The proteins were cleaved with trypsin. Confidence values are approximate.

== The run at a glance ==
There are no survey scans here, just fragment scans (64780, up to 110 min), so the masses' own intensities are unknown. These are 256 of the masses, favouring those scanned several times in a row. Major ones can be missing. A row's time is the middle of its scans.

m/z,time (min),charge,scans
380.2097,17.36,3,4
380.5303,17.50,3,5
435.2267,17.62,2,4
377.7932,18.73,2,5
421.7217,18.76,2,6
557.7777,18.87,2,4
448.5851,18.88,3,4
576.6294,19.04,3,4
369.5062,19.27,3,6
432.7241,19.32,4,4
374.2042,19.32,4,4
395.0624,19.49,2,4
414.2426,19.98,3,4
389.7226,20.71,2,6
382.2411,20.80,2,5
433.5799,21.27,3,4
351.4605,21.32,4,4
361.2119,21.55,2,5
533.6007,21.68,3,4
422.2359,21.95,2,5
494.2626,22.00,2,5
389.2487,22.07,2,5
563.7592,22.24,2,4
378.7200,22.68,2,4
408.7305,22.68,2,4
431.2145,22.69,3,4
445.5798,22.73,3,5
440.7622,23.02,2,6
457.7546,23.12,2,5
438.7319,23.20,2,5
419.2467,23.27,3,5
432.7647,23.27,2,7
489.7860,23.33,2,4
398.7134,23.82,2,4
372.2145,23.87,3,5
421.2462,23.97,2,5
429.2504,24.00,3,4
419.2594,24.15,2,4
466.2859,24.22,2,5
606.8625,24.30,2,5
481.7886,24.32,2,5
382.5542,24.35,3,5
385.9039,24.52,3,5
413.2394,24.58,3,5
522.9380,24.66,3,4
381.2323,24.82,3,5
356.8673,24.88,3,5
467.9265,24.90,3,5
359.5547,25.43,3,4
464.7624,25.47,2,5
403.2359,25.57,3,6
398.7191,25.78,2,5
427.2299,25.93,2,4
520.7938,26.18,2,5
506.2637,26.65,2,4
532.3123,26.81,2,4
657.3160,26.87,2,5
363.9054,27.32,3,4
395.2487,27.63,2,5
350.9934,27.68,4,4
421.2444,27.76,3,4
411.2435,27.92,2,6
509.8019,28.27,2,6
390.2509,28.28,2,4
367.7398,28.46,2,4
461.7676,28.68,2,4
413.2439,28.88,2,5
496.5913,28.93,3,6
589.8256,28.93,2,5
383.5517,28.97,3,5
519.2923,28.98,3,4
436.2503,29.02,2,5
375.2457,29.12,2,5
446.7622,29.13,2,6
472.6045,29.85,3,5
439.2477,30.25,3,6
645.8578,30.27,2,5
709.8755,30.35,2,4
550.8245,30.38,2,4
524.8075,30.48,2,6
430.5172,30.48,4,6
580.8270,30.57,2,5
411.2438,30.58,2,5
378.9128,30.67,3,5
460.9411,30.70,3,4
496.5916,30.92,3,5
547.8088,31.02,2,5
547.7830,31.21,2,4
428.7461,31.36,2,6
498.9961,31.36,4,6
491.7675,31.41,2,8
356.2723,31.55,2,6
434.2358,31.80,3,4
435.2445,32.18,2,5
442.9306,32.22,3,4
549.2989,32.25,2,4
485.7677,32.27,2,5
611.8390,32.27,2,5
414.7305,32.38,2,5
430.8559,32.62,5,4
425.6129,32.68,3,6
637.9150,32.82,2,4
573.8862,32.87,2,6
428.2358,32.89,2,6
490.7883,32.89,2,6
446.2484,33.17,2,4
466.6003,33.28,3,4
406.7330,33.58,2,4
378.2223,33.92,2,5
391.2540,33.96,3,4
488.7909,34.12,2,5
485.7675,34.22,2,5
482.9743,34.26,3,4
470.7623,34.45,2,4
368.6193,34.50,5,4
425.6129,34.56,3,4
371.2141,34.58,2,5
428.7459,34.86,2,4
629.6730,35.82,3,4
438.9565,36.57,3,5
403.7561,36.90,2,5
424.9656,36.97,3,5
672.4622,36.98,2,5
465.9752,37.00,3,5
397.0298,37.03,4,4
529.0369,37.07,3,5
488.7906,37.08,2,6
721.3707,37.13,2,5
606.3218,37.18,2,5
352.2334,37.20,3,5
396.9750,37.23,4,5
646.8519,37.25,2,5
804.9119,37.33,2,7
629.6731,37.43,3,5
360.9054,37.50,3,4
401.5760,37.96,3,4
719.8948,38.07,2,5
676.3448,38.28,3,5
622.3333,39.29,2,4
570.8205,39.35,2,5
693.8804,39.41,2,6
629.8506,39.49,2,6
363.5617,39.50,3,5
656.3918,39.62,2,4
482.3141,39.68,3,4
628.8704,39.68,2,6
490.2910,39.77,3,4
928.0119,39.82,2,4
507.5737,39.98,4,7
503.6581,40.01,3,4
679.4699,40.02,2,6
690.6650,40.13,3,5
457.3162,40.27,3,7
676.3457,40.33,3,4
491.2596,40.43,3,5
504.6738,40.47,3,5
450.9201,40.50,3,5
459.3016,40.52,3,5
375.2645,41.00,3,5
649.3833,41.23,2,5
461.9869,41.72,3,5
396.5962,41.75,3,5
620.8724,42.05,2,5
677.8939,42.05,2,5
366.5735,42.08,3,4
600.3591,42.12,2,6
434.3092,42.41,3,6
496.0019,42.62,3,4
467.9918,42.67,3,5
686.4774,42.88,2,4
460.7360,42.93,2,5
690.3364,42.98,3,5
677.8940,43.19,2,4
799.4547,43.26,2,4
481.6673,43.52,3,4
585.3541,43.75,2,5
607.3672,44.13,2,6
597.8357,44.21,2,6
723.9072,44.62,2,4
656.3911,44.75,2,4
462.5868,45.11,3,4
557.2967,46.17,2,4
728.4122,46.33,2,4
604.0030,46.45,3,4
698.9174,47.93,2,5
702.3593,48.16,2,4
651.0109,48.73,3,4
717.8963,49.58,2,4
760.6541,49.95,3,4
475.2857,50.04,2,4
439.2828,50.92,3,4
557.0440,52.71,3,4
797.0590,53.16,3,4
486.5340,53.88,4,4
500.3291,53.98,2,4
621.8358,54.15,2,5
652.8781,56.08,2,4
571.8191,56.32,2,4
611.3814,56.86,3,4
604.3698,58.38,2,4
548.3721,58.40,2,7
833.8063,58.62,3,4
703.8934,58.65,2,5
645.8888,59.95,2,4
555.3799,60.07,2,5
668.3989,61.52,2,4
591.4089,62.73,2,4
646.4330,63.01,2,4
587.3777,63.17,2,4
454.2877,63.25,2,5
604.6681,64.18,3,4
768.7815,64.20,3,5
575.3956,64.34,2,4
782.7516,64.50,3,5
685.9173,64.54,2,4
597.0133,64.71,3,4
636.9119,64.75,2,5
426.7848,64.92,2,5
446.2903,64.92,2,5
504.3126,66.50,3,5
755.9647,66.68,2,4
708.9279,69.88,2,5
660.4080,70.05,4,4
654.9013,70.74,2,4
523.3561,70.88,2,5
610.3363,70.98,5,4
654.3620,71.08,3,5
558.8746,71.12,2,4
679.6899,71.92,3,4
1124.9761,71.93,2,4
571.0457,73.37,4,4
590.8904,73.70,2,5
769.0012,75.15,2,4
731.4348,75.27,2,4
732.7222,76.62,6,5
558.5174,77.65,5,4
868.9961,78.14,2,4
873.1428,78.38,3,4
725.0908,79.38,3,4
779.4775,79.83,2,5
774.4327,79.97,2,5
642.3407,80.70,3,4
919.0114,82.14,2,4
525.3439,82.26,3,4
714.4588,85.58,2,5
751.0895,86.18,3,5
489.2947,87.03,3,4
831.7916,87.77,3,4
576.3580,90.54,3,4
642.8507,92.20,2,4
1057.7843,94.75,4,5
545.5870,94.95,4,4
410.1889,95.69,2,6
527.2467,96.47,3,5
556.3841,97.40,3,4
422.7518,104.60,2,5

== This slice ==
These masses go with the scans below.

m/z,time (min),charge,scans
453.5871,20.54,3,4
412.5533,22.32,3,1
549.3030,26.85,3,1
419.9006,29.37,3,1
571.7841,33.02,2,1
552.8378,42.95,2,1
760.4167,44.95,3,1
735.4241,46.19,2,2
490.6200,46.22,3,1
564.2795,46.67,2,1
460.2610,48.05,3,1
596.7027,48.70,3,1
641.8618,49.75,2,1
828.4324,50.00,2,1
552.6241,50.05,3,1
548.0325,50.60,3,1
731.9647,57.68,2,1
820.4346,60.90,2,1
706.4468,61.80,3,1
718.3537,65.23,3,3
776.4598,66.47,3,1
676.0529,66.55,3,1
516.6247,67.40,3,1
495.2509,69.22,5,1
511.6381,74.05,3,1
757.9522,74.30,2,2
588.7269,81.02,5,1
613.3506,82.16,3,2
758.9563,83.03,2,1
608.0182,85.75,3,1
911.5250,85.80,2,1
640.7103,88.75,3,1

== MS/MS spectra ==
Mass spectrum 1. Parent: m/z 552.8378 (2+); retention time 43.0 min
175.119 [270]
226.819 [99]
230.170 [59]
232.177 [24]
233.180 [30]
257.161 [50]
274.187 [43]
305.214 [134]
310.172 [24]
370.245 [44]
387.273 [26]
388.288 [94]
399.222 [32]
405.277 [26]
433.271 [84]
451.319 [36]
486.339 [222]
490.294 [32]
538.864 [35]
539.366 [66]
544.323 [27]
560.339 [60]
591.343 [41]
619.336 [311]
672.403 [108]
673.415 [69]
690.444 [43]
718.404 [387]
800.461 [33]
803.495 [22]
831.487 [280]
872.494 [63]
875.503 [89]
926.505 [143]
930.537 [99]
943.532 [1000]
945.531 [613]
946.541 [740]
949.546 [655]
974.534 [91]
ID: [TMTpro]-QGEVLVR 99%
Peak annotations: 718.40 [b4]; 619.34 [b3]; 831.49 [b5]; 175.12 [y1]; 486.34 [y4]; 305.21 [cleaved tag]; 672.40 [y6]; 433.27 [b1]; 257.16 [y2-NH3]; 370.25 [y3-NH3]; 274.19 [y2]; 591.34 [a3]; 490.29 [b2]; 399.22 [int GEVL]; 544.32 [parent-NH3²⁺]; 387.27 [y3]; 405.28 [a1]; 803.50 [a5]

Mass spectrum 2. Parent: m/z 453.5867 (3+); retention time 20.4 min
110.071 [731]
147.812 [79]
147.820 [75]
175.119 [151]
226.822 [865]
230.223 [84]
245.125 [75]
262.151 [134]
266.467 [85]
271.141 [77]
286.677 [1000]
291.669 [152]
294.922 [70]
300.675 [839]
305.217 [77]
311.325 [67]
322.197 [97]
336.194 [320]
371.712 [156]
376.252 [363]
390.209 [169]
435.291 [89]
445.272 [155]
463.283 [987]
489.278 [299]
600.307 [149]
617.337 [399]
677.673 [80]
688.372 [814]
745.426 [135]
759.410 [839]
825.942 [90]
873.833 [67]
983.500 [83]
ID: [TMTpro]-ASHAAQVQSR 99%
Peak annotations: 463.28 [b2]; 300.68 [b3²⁺]; 759.41 [y7]; 688.37 [y6]; 110.07 [imm(H)]; 617.34 [y5]; 376.25 [b1]; 336.19 [b4²⁺]; 489.28 [y4]; 390.21 [y3]; 371.71 [b5²⁺]; 445.27 [b2-H2O]; 291.67 [b3-H2O²⁺]; 175.12 [y1]; 600.31 [y5-NH3]; 262.15 [y2]; 435.29 [a2]; 983.50 [y9]; 271.14 [int AAQ]; 305.22 [cleaved tag]; 245.13 [y2-NH3]

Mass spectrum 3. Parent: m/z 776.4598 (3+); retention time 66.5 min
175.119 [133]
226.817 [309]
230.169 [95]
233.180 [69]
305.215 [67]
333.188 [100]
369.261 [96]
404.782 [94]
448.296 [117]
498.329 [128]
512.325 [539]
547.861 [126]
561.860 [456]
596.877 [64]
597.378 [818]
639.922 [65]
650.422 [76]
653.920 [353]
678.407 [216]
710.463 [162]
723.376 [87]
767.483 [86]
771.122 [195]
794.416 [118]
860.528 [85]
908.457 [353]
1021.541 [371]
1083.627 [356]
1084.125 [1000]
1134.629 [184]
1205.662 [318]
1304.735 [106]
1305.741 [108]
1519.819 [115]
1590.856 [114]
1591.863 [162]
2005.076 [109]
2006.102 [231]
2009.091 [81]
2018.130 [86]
ID: [TMTpro]-K[TMTpro]ASQVAILNANYIASR 99%
Peak annotations: 597.38 [b6²⁺]; 512.33 [b4²⁺]; 561.86 [b5²⁺]; 1021.54 [y9]; 653.92 [b7²⁺]; 908.46 [y8]; 1205.66 [y11]; 1134.63 [y10]; 710.46 [b8²⁺]; 1591.86 [y15 iso1]; 175.12 [y1]; 794.42 [y7]; 448.30 [b3²⁺]; 1519.82 [y14]; 1590.86 [y15]; 1305.74 [y12 iso1]; 1304.74 [y12]; 333.19 [y3]; 369.26 [b1²⁺]; 404.78 [b2²⁺]; 723.38 [y6]; 767.48 [b9²⁺]; 305.22 [cleaved tag]

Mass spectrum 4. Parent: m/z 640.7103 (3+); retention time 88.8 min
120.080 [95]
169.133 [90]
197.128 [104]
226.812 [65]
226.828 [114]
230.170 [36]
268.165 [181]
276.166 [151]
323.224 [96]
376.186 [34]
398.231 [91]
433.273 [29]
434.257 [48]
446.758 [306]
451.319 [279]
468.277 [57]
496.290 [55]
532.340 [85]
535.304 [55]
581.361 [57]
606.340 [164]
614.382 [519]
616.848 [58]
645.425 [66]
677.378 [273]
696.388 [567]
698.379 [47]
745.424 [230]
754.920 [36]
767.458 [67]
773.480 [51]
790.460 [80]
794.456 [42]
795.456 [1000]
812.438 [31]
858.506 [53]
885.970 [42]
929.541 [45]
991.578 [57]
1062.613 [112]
ID: [TMTpro]-YLDVPVALMYK[TMTpro] 99%
Peak annotations: 795.46 [b4]; 696.39 [b3]; 614.38 [y2]; 451.32 [y1]; 745.42 [y3]; 268.17 [int PVA]; 1062.61 [b7]; 197.13 [int VP]; 169.13 [int VP-CO]; 767.46 [a4]; 581.36 [b2]; 991.58 [b6]; 468.28 [b1]; 858.51 [y4]; 929.54 [y5]

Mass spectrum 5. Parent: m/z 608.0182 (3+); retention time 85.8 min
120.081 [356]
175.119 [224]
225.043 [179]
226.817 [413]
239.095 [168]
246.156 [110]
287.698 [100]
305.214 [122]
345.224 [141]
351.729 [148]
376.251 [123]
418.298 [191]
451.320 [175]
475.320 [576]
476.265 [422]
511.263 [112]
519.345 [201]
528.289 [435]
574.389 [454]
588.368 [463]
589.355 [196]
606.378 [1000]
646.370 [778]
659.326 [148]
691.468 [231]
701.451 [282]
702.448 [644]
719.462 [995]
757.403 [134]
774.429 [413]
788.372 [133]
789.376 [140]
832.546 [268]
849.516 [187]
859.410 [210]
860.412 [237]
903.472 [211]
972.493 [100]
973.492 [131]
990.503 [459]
ID: [TMTpro]-LTSLLSEQGIMVAR 99%
Peak annotations: 606.38 [b3]; 719.46 [b4]; 646.37 [y6]; 588.37 [b3-H2O]; 990.50 [y9]; 476.27 [y4]; 774.43 [y7]; 701.45 [b4-H2O]; 832.55 [b5]; 691.47 [a4]; 175.12 [y1]; 903.47 [y8]; 519.35 [b2]; 418.30 [b1]; 345.22 [y3]; 757.40 [y7-NH3]; 305.21 [cleaved tag]; 246.16 [y2]; 972.49 [y9-H2O]
Likely interfering peptide: [TMTpro]-AVVQFLAEMPGQAR, charge 3, m/z 607.67; its peaks: 475.32 [b2]; 528.29 [y5]; 574.39 [b3]; 659.33 [y6]; 702.45 [b4]; 788.37 [y7]; 849.52 [b5]; 859.41 [y8]

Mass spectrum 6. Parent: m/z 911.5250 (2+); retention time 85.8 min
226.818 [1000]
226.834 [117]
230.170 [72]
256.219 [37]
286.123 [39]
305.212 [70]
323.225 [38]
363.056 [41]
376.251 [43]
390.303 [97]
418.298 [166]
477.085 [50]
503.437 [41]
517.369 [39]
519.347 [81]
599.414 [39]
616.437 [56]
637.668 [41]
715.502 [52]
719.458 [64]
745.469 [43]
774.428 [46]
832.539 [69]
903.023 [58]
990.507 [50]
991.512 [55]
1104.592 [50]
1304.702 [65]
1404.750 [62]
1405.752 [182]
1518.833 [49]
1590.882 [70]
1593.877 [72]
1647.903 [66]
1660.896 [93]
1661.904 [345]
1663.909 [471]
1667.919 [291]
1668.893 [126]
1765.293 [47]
Same neutral mass as scan 5, in a different charge state and at about the same time. Recurring here: scan 5's b1, b2, b4, b5, y7 and y9.
ID: [TMTpro]-LTSLLSEQGIMVAR 90%
Peak annotations: 418.30 [b1]; 390.30 [a1]; 519.35 [b2]; 305.21 [cleaved tag]; 832.54 [b5]; 1647.90 [b13]; 719.46 [b4]; 1404.75 [y13]; 903.02 [parent-NH3²⁺]; 991.51 [y9 iso1]; 990.51 [y9]; 774.43 [y7]

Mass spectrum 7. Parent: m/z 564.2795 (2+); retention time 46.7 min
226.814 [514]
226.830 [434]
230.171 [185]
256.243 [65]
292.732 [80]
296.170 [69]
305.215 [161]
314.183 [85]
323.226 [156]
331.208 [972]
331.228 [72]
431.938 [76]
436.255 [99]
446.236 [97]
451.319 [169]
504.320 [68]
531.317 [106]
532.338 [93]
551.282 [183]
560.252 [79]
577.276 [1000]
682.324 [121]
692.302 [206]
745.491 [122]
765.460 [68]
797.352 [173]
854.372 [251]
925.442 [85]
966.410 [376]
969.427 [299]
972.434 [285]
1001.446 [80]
ID: [TMTpro]-MN[Deamidated]MDGVR 99%
Peak annotations: 577.28 [y5]; 331.21 [y3]; 854.37 [b5]; 692.30 [y6]; 551.28 [b2]; 797.35 [b4]; 305.22 [cleaved tag]; 682.32 [b3]; 436.26 [b1]; 446.24 [y4]; 314.18 [y3-NH3]; 560.25 [y5-NH3]

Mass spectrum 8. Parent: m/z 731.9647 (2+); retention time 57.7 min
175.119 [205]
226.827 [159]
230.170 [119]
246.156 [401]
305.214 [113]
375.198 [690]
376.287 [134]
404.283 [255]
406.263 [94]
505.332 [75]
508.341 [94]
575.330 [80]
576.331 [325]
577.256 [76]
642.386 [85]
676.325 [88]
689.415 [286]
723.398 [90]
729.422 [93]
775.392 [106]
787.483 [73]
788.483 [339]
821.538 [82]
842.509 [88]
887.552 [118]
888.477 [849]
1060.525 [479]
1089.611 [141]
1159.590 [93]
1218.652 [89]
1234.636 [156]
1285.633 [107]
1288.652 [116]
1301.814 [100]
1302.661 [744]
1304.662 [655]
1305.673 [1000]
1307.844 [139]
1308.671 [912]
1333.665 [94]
ID: [TMTpro]-TVHSLLGK[TMTpro] 90%
Peak annotations: 305.21 [cleaved tag]; 508.34 [y2]; 406.26 [b1]; 729.42 [b4]; 842.51 [b5]; 642.39 [b3]; 821.54 [y5]; 505.33 [b2]
Likely interfering peptide: [TMTpro]-VGDIVVSDEAR, charge 2, m/z 732.40; its peaks: 175.12 [y1]; 246.16 [y2]; 375.20 [y3]; 576.33 [b3]; 577.26 [y5]; 676.33 [y6]; 689.42 [b4]; 775.39 [y7]; 788.48 [b5]; 887.55 [b6]; 888.48 [y8]; 1060.53 [y10]; 1089.61 [b8]; 1218.65 [b9]

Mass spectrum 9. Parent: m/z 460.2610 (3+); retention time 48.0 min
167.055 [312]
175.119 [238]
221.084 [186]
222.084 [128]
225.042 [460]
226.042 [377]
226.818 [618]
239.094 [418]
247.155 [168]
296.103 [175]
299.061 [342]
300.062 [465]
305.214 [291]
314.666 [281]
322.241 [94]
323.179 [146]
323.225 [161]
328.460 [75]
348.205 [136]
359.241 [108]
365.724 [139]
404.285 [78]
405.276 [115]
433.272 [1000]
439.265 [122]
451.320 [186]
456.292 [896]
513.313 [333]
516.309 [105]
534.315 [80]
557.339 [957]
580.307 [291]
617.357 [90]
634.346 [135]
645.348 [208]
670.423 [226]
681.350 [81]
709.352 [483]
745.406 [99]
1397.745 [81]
ID: [TMTpro]-QM[Oxidation]EITPAIR 99%
Peak annotations: 433.27 [b1]; 557.34 [y5]; 456.29 [y4]; 709.35 [b3]; 580.31 [b2]; 305.21 [cleaved tag]; 175.12 [y1]; 670.42 [y6]; 645.35 [b3-CH4SO]; 439.27 [y4-NH3]; 405.28 [a1]; 359.24 [y3]; 516.31 [b2-CH4SO]; 681.35 [a3]

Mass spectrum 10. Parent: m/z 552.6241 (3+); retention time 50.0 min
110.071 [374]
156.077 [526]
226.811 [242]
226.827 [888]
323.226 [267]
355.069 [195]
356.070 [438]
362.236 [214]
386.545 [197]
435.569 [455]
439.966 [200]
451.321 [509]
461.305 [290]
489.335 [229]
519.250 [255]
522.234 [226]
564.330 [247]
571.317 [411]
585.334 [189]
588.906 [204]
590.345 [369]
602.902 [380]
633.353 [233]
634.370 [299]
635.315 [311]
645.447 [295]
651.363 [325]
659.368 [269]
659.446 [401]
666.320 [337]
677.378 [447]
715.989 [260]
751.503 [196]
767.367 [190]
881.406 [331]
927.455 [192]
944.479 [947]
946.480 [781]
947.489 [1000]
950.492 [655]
ID: [TMTpro]-GTTSEQIIEM[Oxidation]AR 90%
Peak annotations: 571.32 [y5-CH4SO]; 651.36 [b4]; 635.32 [y5]; 564.33 [b3]; 633.35 [b4-H2O]; 522.23 [y4]; 362.24 [b1]

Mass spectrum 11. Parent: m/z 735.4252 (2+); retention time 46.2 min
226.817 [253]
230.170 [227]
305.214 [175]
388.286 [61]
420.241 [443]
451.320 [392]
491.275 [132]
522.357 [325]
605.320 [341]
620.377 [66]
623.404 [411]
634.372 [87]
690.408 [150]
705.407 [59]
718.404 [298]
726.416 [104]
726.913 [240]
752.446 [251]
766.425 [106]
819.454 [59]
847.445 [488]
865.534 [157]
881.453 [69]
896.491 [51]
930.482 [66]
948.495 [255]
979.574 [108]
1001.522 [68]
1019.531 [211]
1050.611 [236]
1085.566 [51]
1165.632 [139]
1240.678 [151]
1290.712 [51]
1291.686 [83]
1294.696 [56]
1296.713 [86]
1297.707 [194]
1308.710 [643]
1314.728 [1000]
ID: [TMTpro]-DANLETAK[TMTpro] 99%
Peak annotations: 847.45 [b5]; 420.24 [b1]; 623.40 [y3]; 451.32 [y1]; 605.32 [b3]; 522.36 [y2]; 718.40 [b4]; 948.50 [b6]; 752.45 [y4]; 726.91 [parent-NH3²⁺]; 1050.61 [y7]; 1019.53 [b7]; 305.21 [cleaved tag]; 865.53 [y5]; 690.41 [a4]; 491.28 [b2]; 979.57 [y6]; 726.42 [parent-H2O²⁺]; 1001.52 [b7-H2O]; 930.48 [b6-H2O]; 819.45 [a5]

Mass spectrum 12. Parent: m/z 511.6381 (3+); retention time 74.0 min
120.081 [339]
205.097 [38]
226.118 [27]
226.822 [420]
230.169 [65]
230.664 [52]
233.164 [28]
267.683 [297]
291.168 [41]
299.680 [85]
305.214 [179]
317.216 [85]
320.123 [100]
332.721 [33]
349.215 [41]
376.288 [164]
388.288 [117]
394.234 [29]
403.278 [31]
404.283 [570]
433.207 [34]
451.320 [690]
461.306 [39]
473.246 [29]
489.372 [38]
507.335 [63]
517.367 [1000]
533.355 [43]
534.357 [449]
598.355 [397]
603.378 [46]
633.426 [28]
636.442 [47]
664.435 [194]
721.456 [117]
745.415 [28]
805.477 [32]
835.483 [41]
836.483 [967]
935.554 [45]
ID: [TMTpro]-VLFGDVM[Oxidation]K[TMTpro] 99%
Peak annotations: 517.37 [b2]; 836.48 [b5]; 451.32 [y1]; 404.28 [b1]; 534.36 [y2-CH4SO]; 598.36 [y2]; 120.08 [imm(F)]; 267.68 [y2-CH4SO²⁺]; 664.44 [b3]; 305.21 [cleaved tag]; 376.29 [a1]; 721.46 [b4]; 320.12 [int FGD]; 317.22 [y3-CH4SO²⁺]; 299.68 [y2²⁺]; 636.44 [a3]; 935.55 [b6]; 291.17 [y2-NH3²⁺]; 349.22 [y3²⁺]; 205.10 [int FG]; 489.37 [a2]; 433.21 [int LFGD]; 805.48 [y5-CH4SO]; 633.43 [y3-CH4SO]

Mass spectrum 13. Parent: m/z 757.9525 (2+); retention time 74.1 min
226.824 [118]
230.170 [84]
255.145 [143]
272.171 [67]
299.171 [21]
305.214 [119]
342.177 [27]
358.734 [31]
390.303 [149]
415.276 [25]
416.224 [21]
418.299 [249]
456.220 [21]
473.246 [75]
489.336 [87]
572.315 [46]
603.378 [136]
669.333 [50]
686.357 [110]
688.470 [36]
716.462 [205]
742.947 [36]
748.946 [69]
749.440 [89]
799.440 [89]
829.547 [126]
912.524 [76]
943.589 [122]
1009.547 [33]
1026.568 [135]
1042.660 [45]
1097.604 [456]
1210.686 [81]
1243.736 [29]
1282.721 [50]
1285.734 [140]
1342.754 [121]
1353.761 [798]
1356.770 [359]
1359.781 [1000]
ID: [TMTpro]-IANLINVGGSPR 65% / [TMTpro]-LANLINVGGSPR 35%
Leucine and isoleucine cannot be told apart here.
Peak annotations for the first candidate: 1097.60 [y11]; 418.30 [b1]; 716.46 [b4]; 390.30 [a1]; 255.15 [y2-NH3]; 603.38 [b3]; 1026.57 [y10]; 829.55 [b5]; 943.59 [b6]; 305.21 [cleaved tag]; 686.36 [y7]; 749.44 [parent-NH3²⁺]; 799.44 [y8]; 489.34 [b2]; 912.52 [y9]; 473.25 [y5]; 748.95 [parent-H2O²⁺]; 272.17 [y2]; 669.33 [y7-NH3]; 572.32 [y6]; 1042.66 [b7]; 688.47 [a4]; 1009.55 [y10-NH3]; 1243.74 [b10]; 342.18 [y3-NH3]; 456.22 [y5-NH3]; 299.17 [int ANL]; 416.22 [y4]

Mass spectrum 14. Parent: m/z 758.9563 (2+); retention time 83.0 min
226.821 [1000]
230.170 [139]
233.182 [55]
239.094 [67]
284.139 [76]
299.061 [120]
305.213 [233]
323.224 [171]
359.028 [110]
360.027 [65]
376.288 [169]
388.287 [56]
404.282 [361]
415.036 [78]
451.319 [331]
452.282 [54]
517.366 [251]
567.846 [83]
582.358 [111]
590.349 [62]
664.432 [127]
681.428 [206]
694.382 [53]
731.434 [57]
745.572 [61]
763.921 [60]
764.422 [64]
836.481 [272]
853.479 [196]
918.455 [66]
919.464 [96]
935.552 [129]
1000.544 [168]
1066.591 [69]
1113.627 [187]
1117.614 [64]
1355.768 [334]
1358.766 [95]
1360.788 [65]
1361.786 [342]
Against scan 12, this peptide measures about 15.99 Da lighter. Recurring here: that scan's b1, b2, b3, b5, b6 and y1. Shifted by that mass: that scan's y2 to 582.36.
ID: [TMTpro]-VLFGDVMK[TMTpro] 99%
Peak annotations: 404.28 [b1]; 451.32 [y1]; 836.48 [b5]; 517.37 [b2]; 305.21 [cleaved tag]; 681.43 [y3]; 853.48 [y5]; 1113.63 [y7]; 376.29 [a1]; 1000.54 [y6]; 935.55 [b6]; 664.43 [b3]; 582.36 [y2]; 1066.59 [b7]

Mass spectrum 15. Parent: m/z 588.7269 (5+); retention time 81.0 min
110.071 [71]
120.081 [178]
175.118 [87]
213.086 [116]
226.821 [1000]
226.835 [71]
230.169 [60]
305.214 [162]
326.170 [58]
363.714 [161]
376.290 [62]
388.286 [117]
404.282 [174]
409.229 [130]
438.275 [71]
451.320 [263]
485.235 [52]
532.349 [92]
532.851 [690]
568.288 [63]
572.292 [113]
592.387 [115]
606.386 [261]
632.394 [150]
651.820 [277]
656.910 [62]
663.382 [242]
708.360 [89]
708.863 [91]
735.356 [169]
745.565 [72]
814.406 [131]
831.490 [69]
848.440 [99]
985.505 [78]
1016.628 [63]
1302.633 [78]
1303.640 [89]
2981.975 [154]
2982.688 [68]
ID: [TMTpro]-VLDK[TMTpro]FTPDLPGYHLYYPHR 99%
Peak annotations: 532.85 [b4²⁺]; 651.82 [y10²⁺]; 606.39 [b5²⁺]; 120.08 [imm(F)]; 404.28 [b1]; 735.36 [y5]; 305.21 [cleaved tag]; 632.39 [b3]; 814.41 [y13²⁺]; 409.23 [y3]; 213.09 [int PD]; 572.29 [y4]; 848.44 [y6]; 708.86 [y11²⁺ iso1]; 1303.64 [y10 iso1]; 708.36 [y11²⁺]; 175.12 [y1]; 985.51 [y7]; 1302.63 [y10]; 110.07 [imm(H)]; 568.29 [int PGYHL]; 656.91 [b6²⁺]; 376.29 [a1]; 326.17 [int PDL]

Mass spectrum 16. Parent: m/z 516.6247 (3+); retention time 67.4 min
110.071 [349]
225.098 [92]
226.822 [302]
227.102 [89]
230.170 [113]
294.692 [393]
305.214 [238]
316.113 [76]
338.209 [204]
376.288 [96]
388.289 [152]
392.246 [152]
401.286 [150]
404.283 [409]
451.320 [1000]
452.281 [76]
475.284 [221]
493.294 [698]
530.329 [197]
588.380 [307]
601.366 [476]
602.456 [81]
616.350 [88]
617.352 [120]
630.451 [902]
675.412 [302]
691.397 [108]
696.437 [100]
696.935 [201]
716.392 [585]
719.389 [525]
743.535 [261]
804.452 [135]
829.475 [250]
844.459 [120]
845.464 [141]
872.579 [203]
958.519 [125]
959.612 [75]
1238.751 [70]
ID: [TMTpro]-STPELDAEILR 99%
Peak annotations: 493.29 [b2]; 716.39 [y6]; 719.39 [b4]; 601.37 [y5]; 829.48 [y7]; 305.21 [cleaved tag]; 475.28 [b2-H2O]; 530.33 [y4]; 392.25 [b1]; 401.29 [y3]; 958.52 [y8]; 691.40 [a4]; 316.11 [int DAE]
Likely interfering peptide: [TMTpro]-VLLLESHK[TMTpro], charge 3, m/z 516.33; its peaks: 451.32 [y1]; 588.38 [y2]; 630.45 [b3]; 675.41 [y3]; 743.54 [b4]; 804.45 [y4]; 872.58 [b5]; 959.61 [b6]

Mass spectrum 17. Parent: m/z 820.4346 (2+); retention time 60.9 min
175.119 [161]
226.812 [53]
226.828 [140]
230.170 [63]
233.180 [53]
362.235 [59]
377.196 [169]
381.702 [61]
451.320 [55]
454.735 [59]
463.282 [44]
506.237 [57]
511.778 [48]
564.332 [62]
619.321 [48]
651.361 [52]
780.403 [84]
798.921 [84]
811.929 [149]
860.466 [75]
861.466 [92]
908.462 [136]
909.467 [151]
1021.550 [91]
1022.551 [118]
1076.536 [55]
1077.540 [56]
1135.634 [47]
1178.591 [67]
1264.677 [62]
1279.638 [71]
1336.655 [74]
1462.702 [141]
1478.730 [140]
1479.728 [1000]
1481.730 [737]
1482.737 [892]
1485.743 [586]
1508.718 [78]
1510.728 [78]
Against scan 10, the neutral mass is about 16.00 Da lighter. The peaks in common include scan 10's b1, b3 and b4. Shifted by that mass: scan 10's y4 to 506.24, y5 to 619.32.
ID: [TMTpro]-GTTSEQIIEMAR 99%
Peak annotations: 377.20 [y3]; 175.12 [y1]; 909.47 [b6 iso1]; 908.46 [b6]; 1022.55 [b7 iso1]; 1021.55 [b7]; 780.40 [b5]; 860.47 [y7]; 564.33 [b3]; 362.24 [b1]; 506.24 [y4]; 1077.54 [y9 iso1]; 1076.54 [y9]; 651.36 [b4]; 619.32 [y5]; 463.28 [b2]

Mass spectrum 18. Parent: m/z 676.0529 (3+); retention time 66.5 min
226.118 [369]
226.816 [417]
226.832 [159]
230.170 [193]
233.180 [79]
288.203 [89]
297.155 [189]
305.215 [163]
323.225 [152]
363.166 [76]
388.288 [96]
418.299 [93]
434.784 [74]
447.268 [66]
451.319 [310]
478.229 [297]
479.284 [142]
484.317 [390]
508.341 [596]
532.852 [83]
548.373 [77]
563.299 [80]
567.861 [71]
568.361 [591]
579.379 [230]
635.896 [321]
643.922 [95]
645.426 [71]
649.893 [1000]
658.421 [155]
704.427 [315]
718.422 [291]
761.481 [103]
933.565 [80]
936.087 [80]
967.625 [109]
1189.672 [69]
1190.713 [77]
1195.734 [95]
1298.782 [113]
ID: [TMTpro]-K[TMTpro]MVPAYHLPQAY 99%
Peak annotations: 649.89 [b6²⁺]; 568.36 [b5²⁺]; 484.32 [b3²⁺]; 478.23 [y4]; 718.42 [b7²⁺]; 297.16 [int PQA]; 305.22 [cleaved tag]; 1298.78 [b6]; 967.63 [b3]; 363.17 [y3-H2O]; 434.78 [b2²⁺]

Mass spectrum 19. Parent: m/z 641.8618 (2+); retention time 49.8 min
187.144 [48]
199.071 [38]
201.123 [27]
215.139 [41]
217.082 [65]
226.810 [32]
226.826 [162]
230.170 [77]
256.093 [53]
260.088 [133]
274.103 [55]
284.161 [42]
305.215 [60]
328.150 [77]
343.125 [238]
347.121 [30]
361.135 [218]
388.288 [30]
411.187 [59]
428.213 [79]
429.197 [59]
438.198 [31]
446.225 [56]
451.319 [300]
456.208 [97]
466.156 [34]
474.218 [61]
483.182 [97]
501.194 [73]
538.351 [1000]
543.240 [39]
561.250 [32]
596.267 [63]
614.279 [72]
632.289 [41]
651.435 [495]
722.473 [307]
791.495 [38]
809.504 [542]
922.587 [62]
ID: SGDTLSAISK[TMTpro] 99%
Peak annotations: 538.35 [y2]; 809.50 [y5]; 651.44 [y3]; 722.47 [y4]; 451.32 [y1]; 343.13 [b4-H2O]; 361.14 [b4]; 260.09 [b3]; 456.21 [b5-H2O]; 614.28 [b7-H2O]; 217.08 [int DT]; 922.59 [y6]; 474.22 [b5]; 305.22 [cleaved tag]; 446.23 [a5]; 274.10 [int GDT]; 256.09 [int GDT-H2O]; 187.14 [int TL-CO]; 215.14 [int TL]; 632.29 [b7]; 543.24 [b6-H2O]; 199.07 [int DT-H2O]; 791.50 [y5-H2O]; 561.25 [b6]; 201.12 [int LS]

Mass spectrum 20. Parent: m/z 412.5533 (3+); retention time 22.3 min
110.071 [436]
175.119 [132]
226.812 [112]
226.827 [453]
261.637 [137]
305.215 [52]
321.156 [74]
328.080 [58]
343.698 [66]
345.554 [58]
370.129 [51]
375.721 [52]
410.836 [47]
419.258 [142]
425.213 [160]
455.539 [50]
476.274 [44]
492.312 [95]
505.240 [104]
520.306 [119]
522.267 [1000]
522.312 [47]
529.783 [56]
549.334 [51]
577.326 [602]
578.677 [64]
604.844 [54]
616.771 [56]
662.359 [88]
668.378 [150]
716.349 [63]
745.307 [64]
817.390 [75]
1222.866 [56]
ID: [TMTpro]-NTGHPSYR 99%
Peak annotations: 522.27 [y4]; 577.33 [b3]; 110.07 [imm(H)]; 425.21 [y3]; 419.26 [b1]; 261.64 [y4²⁺]; 175.12 [y1]; 520.31 [b2]; 505.24 [y4-NH3]; 492.31 [a2]; 817.39 [y7]; 321.16 [y2-NH3]; 716.35 [y6]; 305.22 [cleaved tag]; 549.33 [a3]

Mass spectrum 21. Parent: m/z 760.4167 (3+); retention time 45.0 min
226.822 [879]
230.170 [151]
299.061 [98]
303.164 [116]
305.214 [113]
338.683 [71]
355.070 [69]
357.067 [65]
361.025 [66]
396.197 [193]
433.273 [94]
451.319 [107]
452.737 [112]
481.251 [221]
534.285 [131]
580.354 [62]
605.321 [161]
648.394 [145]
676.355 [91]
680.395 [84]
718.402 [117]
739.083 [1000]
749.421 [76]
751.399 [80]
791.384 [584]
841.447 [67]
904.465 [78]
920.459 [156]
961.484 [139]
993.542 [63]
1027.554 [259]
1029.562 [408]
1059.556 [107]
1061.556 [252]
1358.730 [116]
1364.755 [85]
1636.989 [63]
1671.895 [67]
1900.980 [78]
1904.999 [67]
ID: [TMTpro]-QGLDSDAEK[TMTpro]EM[Oxidation]K[TMTpro] 85% / another sequence or form 15%
Peak annotations: 739.08 [parent-CH4SO³⁺]; 920.46 [b6]; 648.39 [y6-CH4SO²⁺]; 718.40 [b4]; 305.21 [cleaved tag]; 451.32 [y1]; 433.27 [b1]; 680.40 [y6²⁺]; 841.45 [b10²⁺]; 580.35 [y4²⁺]

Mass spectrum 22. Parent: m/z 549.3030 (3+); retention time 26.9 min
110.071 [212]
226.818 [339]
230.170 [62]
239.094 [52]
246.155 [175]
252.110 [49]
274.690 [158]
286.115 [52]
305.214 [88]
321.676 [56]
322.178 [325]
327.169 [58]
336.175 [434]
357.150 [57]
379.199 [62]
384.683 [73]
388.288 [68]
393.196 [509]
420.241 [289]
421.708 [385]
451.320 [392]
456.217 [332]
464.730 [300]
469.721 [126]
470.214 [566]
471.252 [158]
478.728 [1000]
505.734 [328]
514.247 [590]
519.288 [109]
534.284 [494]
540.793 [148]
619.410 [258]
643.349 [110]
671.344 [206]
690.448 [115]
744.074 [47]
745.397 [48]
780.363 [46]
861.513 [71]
ID: [TMTpro]-DNHNGNAAPK[TMTpro] 99%
Peak annotations: 478.73 [b6²⁺]; 514.25 [b7²⁺]; 470.21 [b6-NH3²⁺]; 393.20 [b4²⁺]; 534.28 [b2]; 336.18 [b3²⁺]; 451.32 [y1]; 421.71 [b5²⁺]; 505.73 [b7-NH3²⁺]; 420.24 [b1]; 619.41 [y3]; 110.07 [imm(H)]; 671.34 [b3]; 274.69 [y2²⁺]; 469.72 [b6-H2O²⁺]; 690.45 [y4]; 643.35 [a3]; 305.21 [cleaved tag]; 384.68 [b4-NH3²⁺]; 861.51 [y6]; 327.17 [b3-H2O²⁺]; 357.15 [int NGNA]; 286.12 [int NGN]; 252.11 [int NH]

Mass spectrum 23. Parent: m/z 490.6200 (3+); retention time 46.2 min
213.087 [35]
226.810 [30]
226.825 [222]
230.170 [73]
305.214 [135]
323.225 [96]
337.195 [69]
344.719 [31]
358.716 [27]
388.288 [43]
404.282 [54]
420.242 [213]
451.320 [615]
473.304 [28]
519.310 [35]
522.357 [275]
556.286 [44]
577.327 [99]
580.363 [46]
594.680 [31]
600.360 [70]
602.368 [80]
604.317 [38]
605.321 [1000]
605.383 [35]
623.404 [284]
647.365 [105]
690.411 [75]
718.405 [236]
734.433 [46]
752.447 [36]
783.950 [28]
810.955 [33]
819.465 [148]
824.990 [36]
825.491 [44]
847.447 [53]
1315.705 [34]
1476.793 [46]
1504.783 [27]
Same neutral mass as scan 11, in a different charge state and at about the same time. Recurring here: scan 11's b1, b3, b4, b5, y1, y2, y3 and y4.
ID: [TMTpro]-DANLETAK[TMTpro] 99%
Peak annotations: 605.32 [b3]; 451.32 [y1]; 623.40 [y3]; 522.36 [y2]; 718.41 [b4]; 420.24 [b1]; 305.21 [cleaved tag]; 577.33 [a3]; 690.41 [a4]; 847.45 [b5]; 734.43 [y4-H2O]; 752.45 [y4]

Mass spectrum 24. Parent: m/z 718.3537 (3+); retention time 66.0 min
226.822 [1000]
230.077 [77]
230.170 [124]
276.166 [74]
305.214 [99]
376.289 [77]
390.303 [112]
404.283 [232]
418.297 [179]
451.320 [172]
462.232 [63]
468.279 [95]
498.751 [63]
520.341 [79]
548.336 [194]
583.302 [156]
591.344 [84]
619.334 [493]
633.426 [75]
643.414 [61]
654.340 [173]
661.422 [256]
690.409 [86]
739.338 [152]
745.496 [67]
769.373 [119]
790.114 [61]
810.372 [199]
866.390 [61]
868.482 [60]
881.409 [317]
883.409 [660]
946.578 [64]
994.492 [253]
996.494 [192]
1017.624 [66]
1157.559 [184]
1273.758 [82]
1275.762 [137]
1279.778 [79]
ID: [TMTpro]-YDAN[Deamidated]NIYLAANYGETR 85% / [TMTpro]-YDANN[Deamidated]IYLAANYGETR 10%
The fragments leave the site open.
Peak annotations for the first candidate: 883.41 [b5]; 881.41 [y8]; 994.49 [y9]; 810.37 [y7]; 996.49 [b6]; 1157.56 [y10]; 654.34 [b3]; 583.30 [b2]; 739.34 [y6]; 769.37 [b4]; 305.21 [cleaved tag]; 468.28 [b1]; 276.17 [y2]; 462.23 [y4]; 866.39 [b5-NH3]

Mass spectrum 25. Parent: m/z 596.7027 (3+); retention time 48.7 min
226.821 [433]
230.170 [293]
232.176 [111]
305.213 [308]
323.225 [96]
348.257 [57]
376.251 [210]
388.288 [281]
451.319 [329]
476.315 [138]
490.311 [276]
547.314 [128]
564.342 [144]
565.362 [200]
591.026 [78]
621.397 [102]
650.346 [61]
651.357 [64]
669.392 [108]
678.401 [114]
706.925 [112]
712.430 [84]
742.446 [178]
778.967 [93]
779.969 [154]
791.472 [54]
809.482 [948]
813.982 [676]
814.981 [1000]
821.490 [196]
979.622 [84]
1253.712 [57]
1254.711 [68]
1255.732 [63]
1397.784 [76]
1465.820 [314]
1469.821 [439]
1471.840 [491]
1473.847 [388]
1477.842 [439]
ID: [TMTpro]-AGNK[TMTpro]PFNK[TMTpro] 99%
Peak annotations: 809.48 [y4]; 451.32 [y1]; 305.21 [cleaved tag]; 490.31 [b4²⁺]; 376.25 [b1]; 565.36 [y2]; 547.31 [b3]; 706.93 [y7²⁺]; 669.39 [b7²⁺]; 621.40 [y5²⁺]; 712.43 [y3]; 979.62 [b4]; 591.03 [parent-NH3³⁺]; 348.26 [a1]; 791.47 [y4-H2O]

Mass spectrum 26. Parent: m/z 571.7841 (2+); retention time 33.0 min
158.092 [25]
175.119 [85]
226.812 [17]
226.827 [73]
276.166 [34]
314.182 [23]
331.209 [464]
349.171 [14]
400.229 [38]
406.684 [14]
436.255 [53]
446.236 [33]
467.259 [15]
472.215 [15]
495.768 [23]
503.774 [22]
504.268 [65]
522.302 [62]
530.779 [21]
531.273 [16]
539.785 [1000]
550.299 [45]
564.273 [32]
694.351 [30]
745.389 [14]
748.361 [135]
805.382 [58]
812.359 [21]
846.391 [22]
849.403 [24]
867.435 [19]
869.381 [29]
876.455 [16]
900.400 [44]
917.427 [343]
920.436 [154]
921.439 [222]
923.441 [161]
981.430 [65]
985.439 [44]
Compared with scan 7, the neutral mass is about 15.01 Da heavier. Shared peaks include scan 7's b1, y3 and y4. Moved by the same mass: that scan's b4 to 812.36, b5 to 869.38.
ID: [TMTpro]-MNM[Oxidation]DGVR 99%
Peak annotations: 539.79 [parent-CH4SO²⁺]; 331.21 [y3]; 748.36 [b4-CH4SO]; 175.12 [y1]; 522.30 [a2]; 805.38 [b5-CH4SO]; 436.26 [b1]; 550.30 [b2]; 446.24 [y4]; 869.38 [b5]; 158.09 [y1-NH3]; 314.18 [y3-NH3]; 812.36 [b4]

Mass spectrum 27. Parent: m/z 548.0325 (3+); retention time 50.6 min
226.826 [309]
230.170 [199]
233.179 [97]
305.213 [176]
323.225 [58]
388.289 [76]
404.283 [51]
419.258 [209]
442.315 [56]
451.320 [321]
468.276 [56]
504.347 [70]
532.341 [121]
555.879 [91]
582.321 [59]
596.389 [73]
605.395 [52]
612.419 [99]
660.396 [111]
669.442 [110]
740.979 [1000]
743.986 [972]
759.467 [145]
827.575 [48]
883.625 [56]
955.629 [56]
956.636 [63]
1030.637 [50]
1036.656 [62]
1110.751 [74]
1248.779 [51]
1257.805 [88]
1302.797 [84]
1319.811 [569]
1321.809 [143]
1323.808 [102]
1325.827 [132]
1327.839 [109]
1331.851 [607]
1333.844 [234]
ID: [TMTpro]-NLGAVK[TMTpro]K[TMTpro] 95%
Peak annotations: 451.32 [y1]; 419.26 [b1]; 305.21 [cleaved tag]; 759.47 [b5]; 532.34 [b2]; 660.40 [b4]; 612.42 [y6²⁺]; 555.88 [y5²⁺]; 1110.75 [y5]; 596.39 [b6²⁺]; 504.35 [a2]; 883.63 [y2]; 442.32 [y2²⁺]

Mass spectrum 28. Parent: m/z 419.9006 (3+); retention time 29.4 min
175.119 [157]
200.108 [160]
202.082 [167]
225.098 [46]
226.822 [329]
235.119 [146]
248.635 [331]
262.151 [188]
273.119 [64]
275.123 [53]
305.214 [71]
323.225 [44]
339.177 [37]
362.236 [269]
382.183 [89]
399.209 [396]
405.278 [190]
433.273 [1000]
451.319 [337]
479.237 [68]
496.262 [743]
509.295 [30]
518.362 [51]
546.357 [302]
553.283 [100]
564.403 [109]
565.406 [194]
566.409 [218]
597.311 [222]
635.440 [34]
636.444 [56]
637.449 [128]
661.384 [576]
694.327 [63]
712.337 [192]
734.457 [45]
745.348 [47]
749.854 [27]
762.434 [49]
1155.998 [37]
ID: [TMTpro]-GAIN[Deamidated]TPHSR 99%
Peak annotations: 433.27 [b2]; 496.26 [y4]; 661.38 [b4]; 399.21 [y3]; 248.64 [y4²⁺]; 546.36 [b3]; 362.24 [b1]; 597.31 [y5]; 712.34 [y6]; 405.28 [a2]; 262.15 [y2]; 200.11 [y3²⁺]; 175.12 [y1]; 235.12 [int PH]; 382.18 [y3-NH3]; 305.21 [cleaved tag]; 479.24 [y4-NH3]; 694.33 [y6-H2O]; 518.36 [a3]; 762.43 [b5]; 225.10 [int HS]

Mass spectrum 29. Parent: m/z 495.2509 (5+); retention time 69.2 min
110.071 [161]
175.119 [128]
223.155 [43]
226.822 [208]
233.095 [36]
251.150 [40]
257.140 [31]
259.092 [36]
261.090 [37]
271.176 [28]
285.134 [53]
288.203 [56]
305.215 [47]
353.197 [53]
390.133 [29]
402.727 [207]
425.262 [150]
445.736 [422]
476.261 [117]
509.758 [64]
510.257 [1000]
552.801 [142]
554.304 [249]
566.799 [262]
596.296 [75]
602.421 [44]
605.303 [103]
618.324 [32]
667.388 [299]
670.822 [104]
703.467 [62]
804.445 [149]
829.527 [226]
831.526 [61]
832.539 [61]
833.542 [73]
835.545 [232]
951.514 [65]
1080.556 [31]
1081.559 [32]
ID: [TMTpro]-EDRANELMEEFHIEHLR 99%
Peak annotations: 510.26 [b6²⁺]; 445.74 [b5²⁺]; 667.39 [y5]; 566.80 [b7²⁺]; 554.30 [y4]; 402.73 [y6²⁺]; 110.07 [imm(H)]; 425.26 [y3]; 804.45 [y6]; 175.12 [y1]; 476.26 [y7²⁺]; 670.82 [y10²⁺]; 605.30 [y9²⁺]; 596.30 [y9-H2O²⁺]; 951.51 [y7]; 288.20 [y2]; 353.20 [b3²⁺]; 285.13 [int FH]; 305.22 [cleaved tag]; 223.16 [int HI-CO]; 251.15 [int HI]; 261.09 [int ME]; 259.09 [int EE]; 233.10 [int ME-CO]; 1081.56 [y8 iso1]; 1080.56 [y8]; 257.14 [int FH-CO]; 390.13 [int MEE]; 271.18 [y2-NH3]

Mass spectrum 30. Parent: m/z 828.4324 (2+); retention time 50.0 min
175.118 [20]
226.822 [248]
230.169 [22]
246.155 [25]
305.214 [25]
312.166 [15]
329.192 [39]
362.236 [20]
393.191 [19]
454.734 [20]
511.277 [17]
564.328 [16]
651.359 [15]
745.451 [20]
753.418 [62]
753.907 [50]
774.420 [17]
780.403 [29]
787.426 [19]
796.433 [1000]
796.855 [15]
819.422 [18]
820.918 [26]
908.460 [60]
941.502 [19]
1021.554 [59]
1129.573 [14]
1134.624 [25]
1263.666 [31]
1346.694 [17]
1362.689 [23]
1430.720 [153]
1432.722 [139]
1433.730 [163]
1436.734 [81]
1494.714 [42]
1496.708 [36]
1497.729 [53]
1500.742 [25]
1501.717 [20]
The same neutral mass as scan 10, in a different charge state and at about the same time. The peaks in common include that scan's b1, b3 and b4.
ID: [TMTpro]-GTTSEQIIEM[Oxidation]AR 90%
Peak annotations: 796.43 [parent-CH4SO²⁺]; 908.46 [b6]; 1021.55 [b7]; 329.19 [y3-CH4SO]; 1263.67 [b9]; 780.40 [b5]; 1134.62 [b8]; 305.21 [cleaved tag]; 246.16 [y2]; 175.12 [y1]; 362.24 [b1]; 941.50 [y8-CH4SO]; 393.19 [y3]; 819.42 [parent-H2O²⁺]; 564.33 [b3]; 651.36 [b4]; 1129.57 [y10-CH4SO]

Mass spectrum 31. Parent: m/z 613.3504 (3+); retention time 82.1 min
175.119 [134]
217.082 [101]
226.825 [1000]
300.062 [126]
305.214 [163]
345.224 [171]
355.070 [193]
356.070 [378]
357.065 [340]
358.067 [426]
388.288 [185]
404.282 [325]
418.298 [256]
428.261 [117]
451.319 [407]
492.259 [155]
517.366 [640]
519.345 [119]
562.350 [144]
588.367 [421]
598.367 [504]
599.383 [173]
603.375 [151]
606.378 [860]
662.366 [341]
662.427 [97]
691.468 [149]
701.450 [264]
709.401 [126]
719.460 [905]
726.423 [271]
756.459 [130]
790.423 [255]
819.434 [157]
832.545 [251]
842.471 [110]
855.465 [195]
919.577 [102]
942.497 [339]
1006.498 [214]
Relative to scan 6, the neutral mass is about 15.99 Da heavier. The peaks in common include that scan's b1, b2, b4 and b5. Shifted by that mass: scan 6's y7 to 790.42, y9 to 1006.50.
ID: [TMTpro]-LTSLLSEQGIM[Oxidation]VAR 99%
Peak annotations: 719.46 [b4]; 606.38 [b3]; 598.37 [y6-CH4SO]; 588.37 [b3-H2O]; 662.37 [y6]; 942.50 [y9-CH4SO]; 726.42 [y7-CH4SO]; 701.45 [b4-H2O]; 418.30 [b1]; 790.42 [y7]; 832.55 [b5]; 1006.50 [y9]; 855.47 [y8-CH4SO]; 345.22 [y3]; 305.21 [cleaved tag]; 492.26 [y4]; 691.47 [a4]; 175.12 [y1]; 519.35 [b2]; 428.26 [y4-CH4SO]; 919.58 [b6]

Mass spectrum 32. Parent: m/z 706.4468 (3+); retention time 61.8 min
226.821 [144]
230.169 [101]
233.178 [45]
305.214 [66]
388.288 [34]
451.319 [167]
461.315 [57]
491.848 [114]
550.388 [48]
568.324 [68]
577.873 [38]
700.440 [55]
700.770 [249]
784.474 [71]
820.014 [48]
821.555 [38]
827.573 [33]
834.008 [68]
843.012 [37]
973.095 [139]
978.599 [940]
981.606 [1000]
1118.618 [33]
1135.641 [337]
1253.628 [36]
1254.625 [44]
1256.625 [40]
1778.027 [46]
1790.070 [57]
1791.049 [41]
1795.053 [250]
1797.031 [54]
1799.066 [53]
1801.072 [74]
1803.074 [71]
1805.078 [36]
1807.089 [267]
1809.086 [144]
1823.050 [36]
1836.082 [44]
ID: [TMTpro]-RFLLEGDK[TMTpro]VK[TMTpro] 99%
Peak annotations: 1135.64 [b7]; 700.77 [parent-NH3³⁺]; 451.32 [y1]; 491.85 [y3²⁺]; 784.47 [b8²⁺]; 568.32 [b7²⁺]; 834.01 [b9²⁺]; 305.21 [cleaved tag]; 461.32 [b1]; 700.44 [parent-H2O³⁺]; 550.39 [y2]; 577.87 [y5²⁺]; 1118.62 [b7-NH3]

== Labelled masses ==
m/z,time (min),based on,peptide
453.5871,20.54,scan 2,[TMTpro]-ASHAAQVQSR
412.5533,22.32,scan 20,[TMTpro]-NTGHPSYR
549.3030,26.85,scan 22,[TMTpro]-DNHNGNAAPK[TMTpro]
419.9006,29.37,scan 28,[TMTpro]-GAIN[Deamidated]TPHSR
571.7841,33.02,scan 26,[TMTpro]-MNM[Oxidation]DGVR
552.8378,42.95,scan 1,[TMTpro]-QGEVLVR
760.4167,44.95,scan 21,[TMTpro]-QGLDSDAEK[TMTpro]EM[Oxidation]K[TMTpro]
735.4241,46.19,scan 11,[TMTpro]-DANLETAK[TMTpro]
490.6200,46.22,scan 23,[TMTpro]-DANLETAK[TMTpro]
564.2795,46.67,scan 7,[TMTpro]-MN[Deamidated]MDGVR
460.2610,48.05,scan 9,[TMTpro]-QM[Oxidation]EITPAIR
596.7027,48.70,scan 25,[TMTpro]-AGNK[TMTpro]PFNK[TMTpro]
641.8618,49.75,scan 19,SGDTLSAISK[TMTpro]
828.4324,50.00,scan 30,[TMTpro]-GTTSEQIIEM[Oxidation]AR
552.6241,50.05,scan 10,[TMTpro]-GTTSEQIIEM[Oxidation]AR
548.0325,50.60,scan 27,[TMTpro]-NLGAVK[TMTpro]K[TMTpro]
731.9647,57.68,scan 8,[TMTpro]-TVHSLLGK[TMTpro]
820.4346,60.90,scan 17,[TMTpro]-GTTSEQIIEMAR
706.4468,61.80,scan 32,[TMTpro]-RFLLEGDK[TMTpro]VK[TMTpro]
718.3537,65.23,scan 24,[TMTpro]-YDAN[Deamidated]NIYLAANYGETR (site uncertain)
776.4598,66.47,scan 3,[TMTpro]-K[TMTpro]ASQVAILNANYIASR
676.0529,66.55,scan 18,[TMTpro]-K[TMTpro]MVPAYHLPQAY
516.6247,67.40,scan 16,[TMTpro]-STPELDAEILR
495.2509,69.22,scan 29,[TMTpro]-EDRANELMEEFHIEHLR
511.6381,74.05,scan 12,[TMTpro]-VLFGDVM[Oxidation]K[TMTpro]
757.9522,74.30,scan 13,[TMTpro]-IANLINVGGSPR (I or L uncertain)
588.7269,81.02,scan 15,[TMTpro]-VLDK[TMTpro]FTPDLPGYHLYYPHR
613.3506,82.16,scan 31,[TMTpro]-LTSLLSEQGIM[Oxidation]VAR
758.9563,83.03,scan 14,[TMTpro]-VLFGDVMK[TMTpro]
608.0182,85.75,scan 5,[TMTpro]-LTSLLSEQGIMVAR
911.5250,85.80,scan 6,[TMTpro]-LTSLLSEQGIMVAR
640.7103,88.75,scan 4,[TMTpro]-YLDVPVALMYK[TMTpro]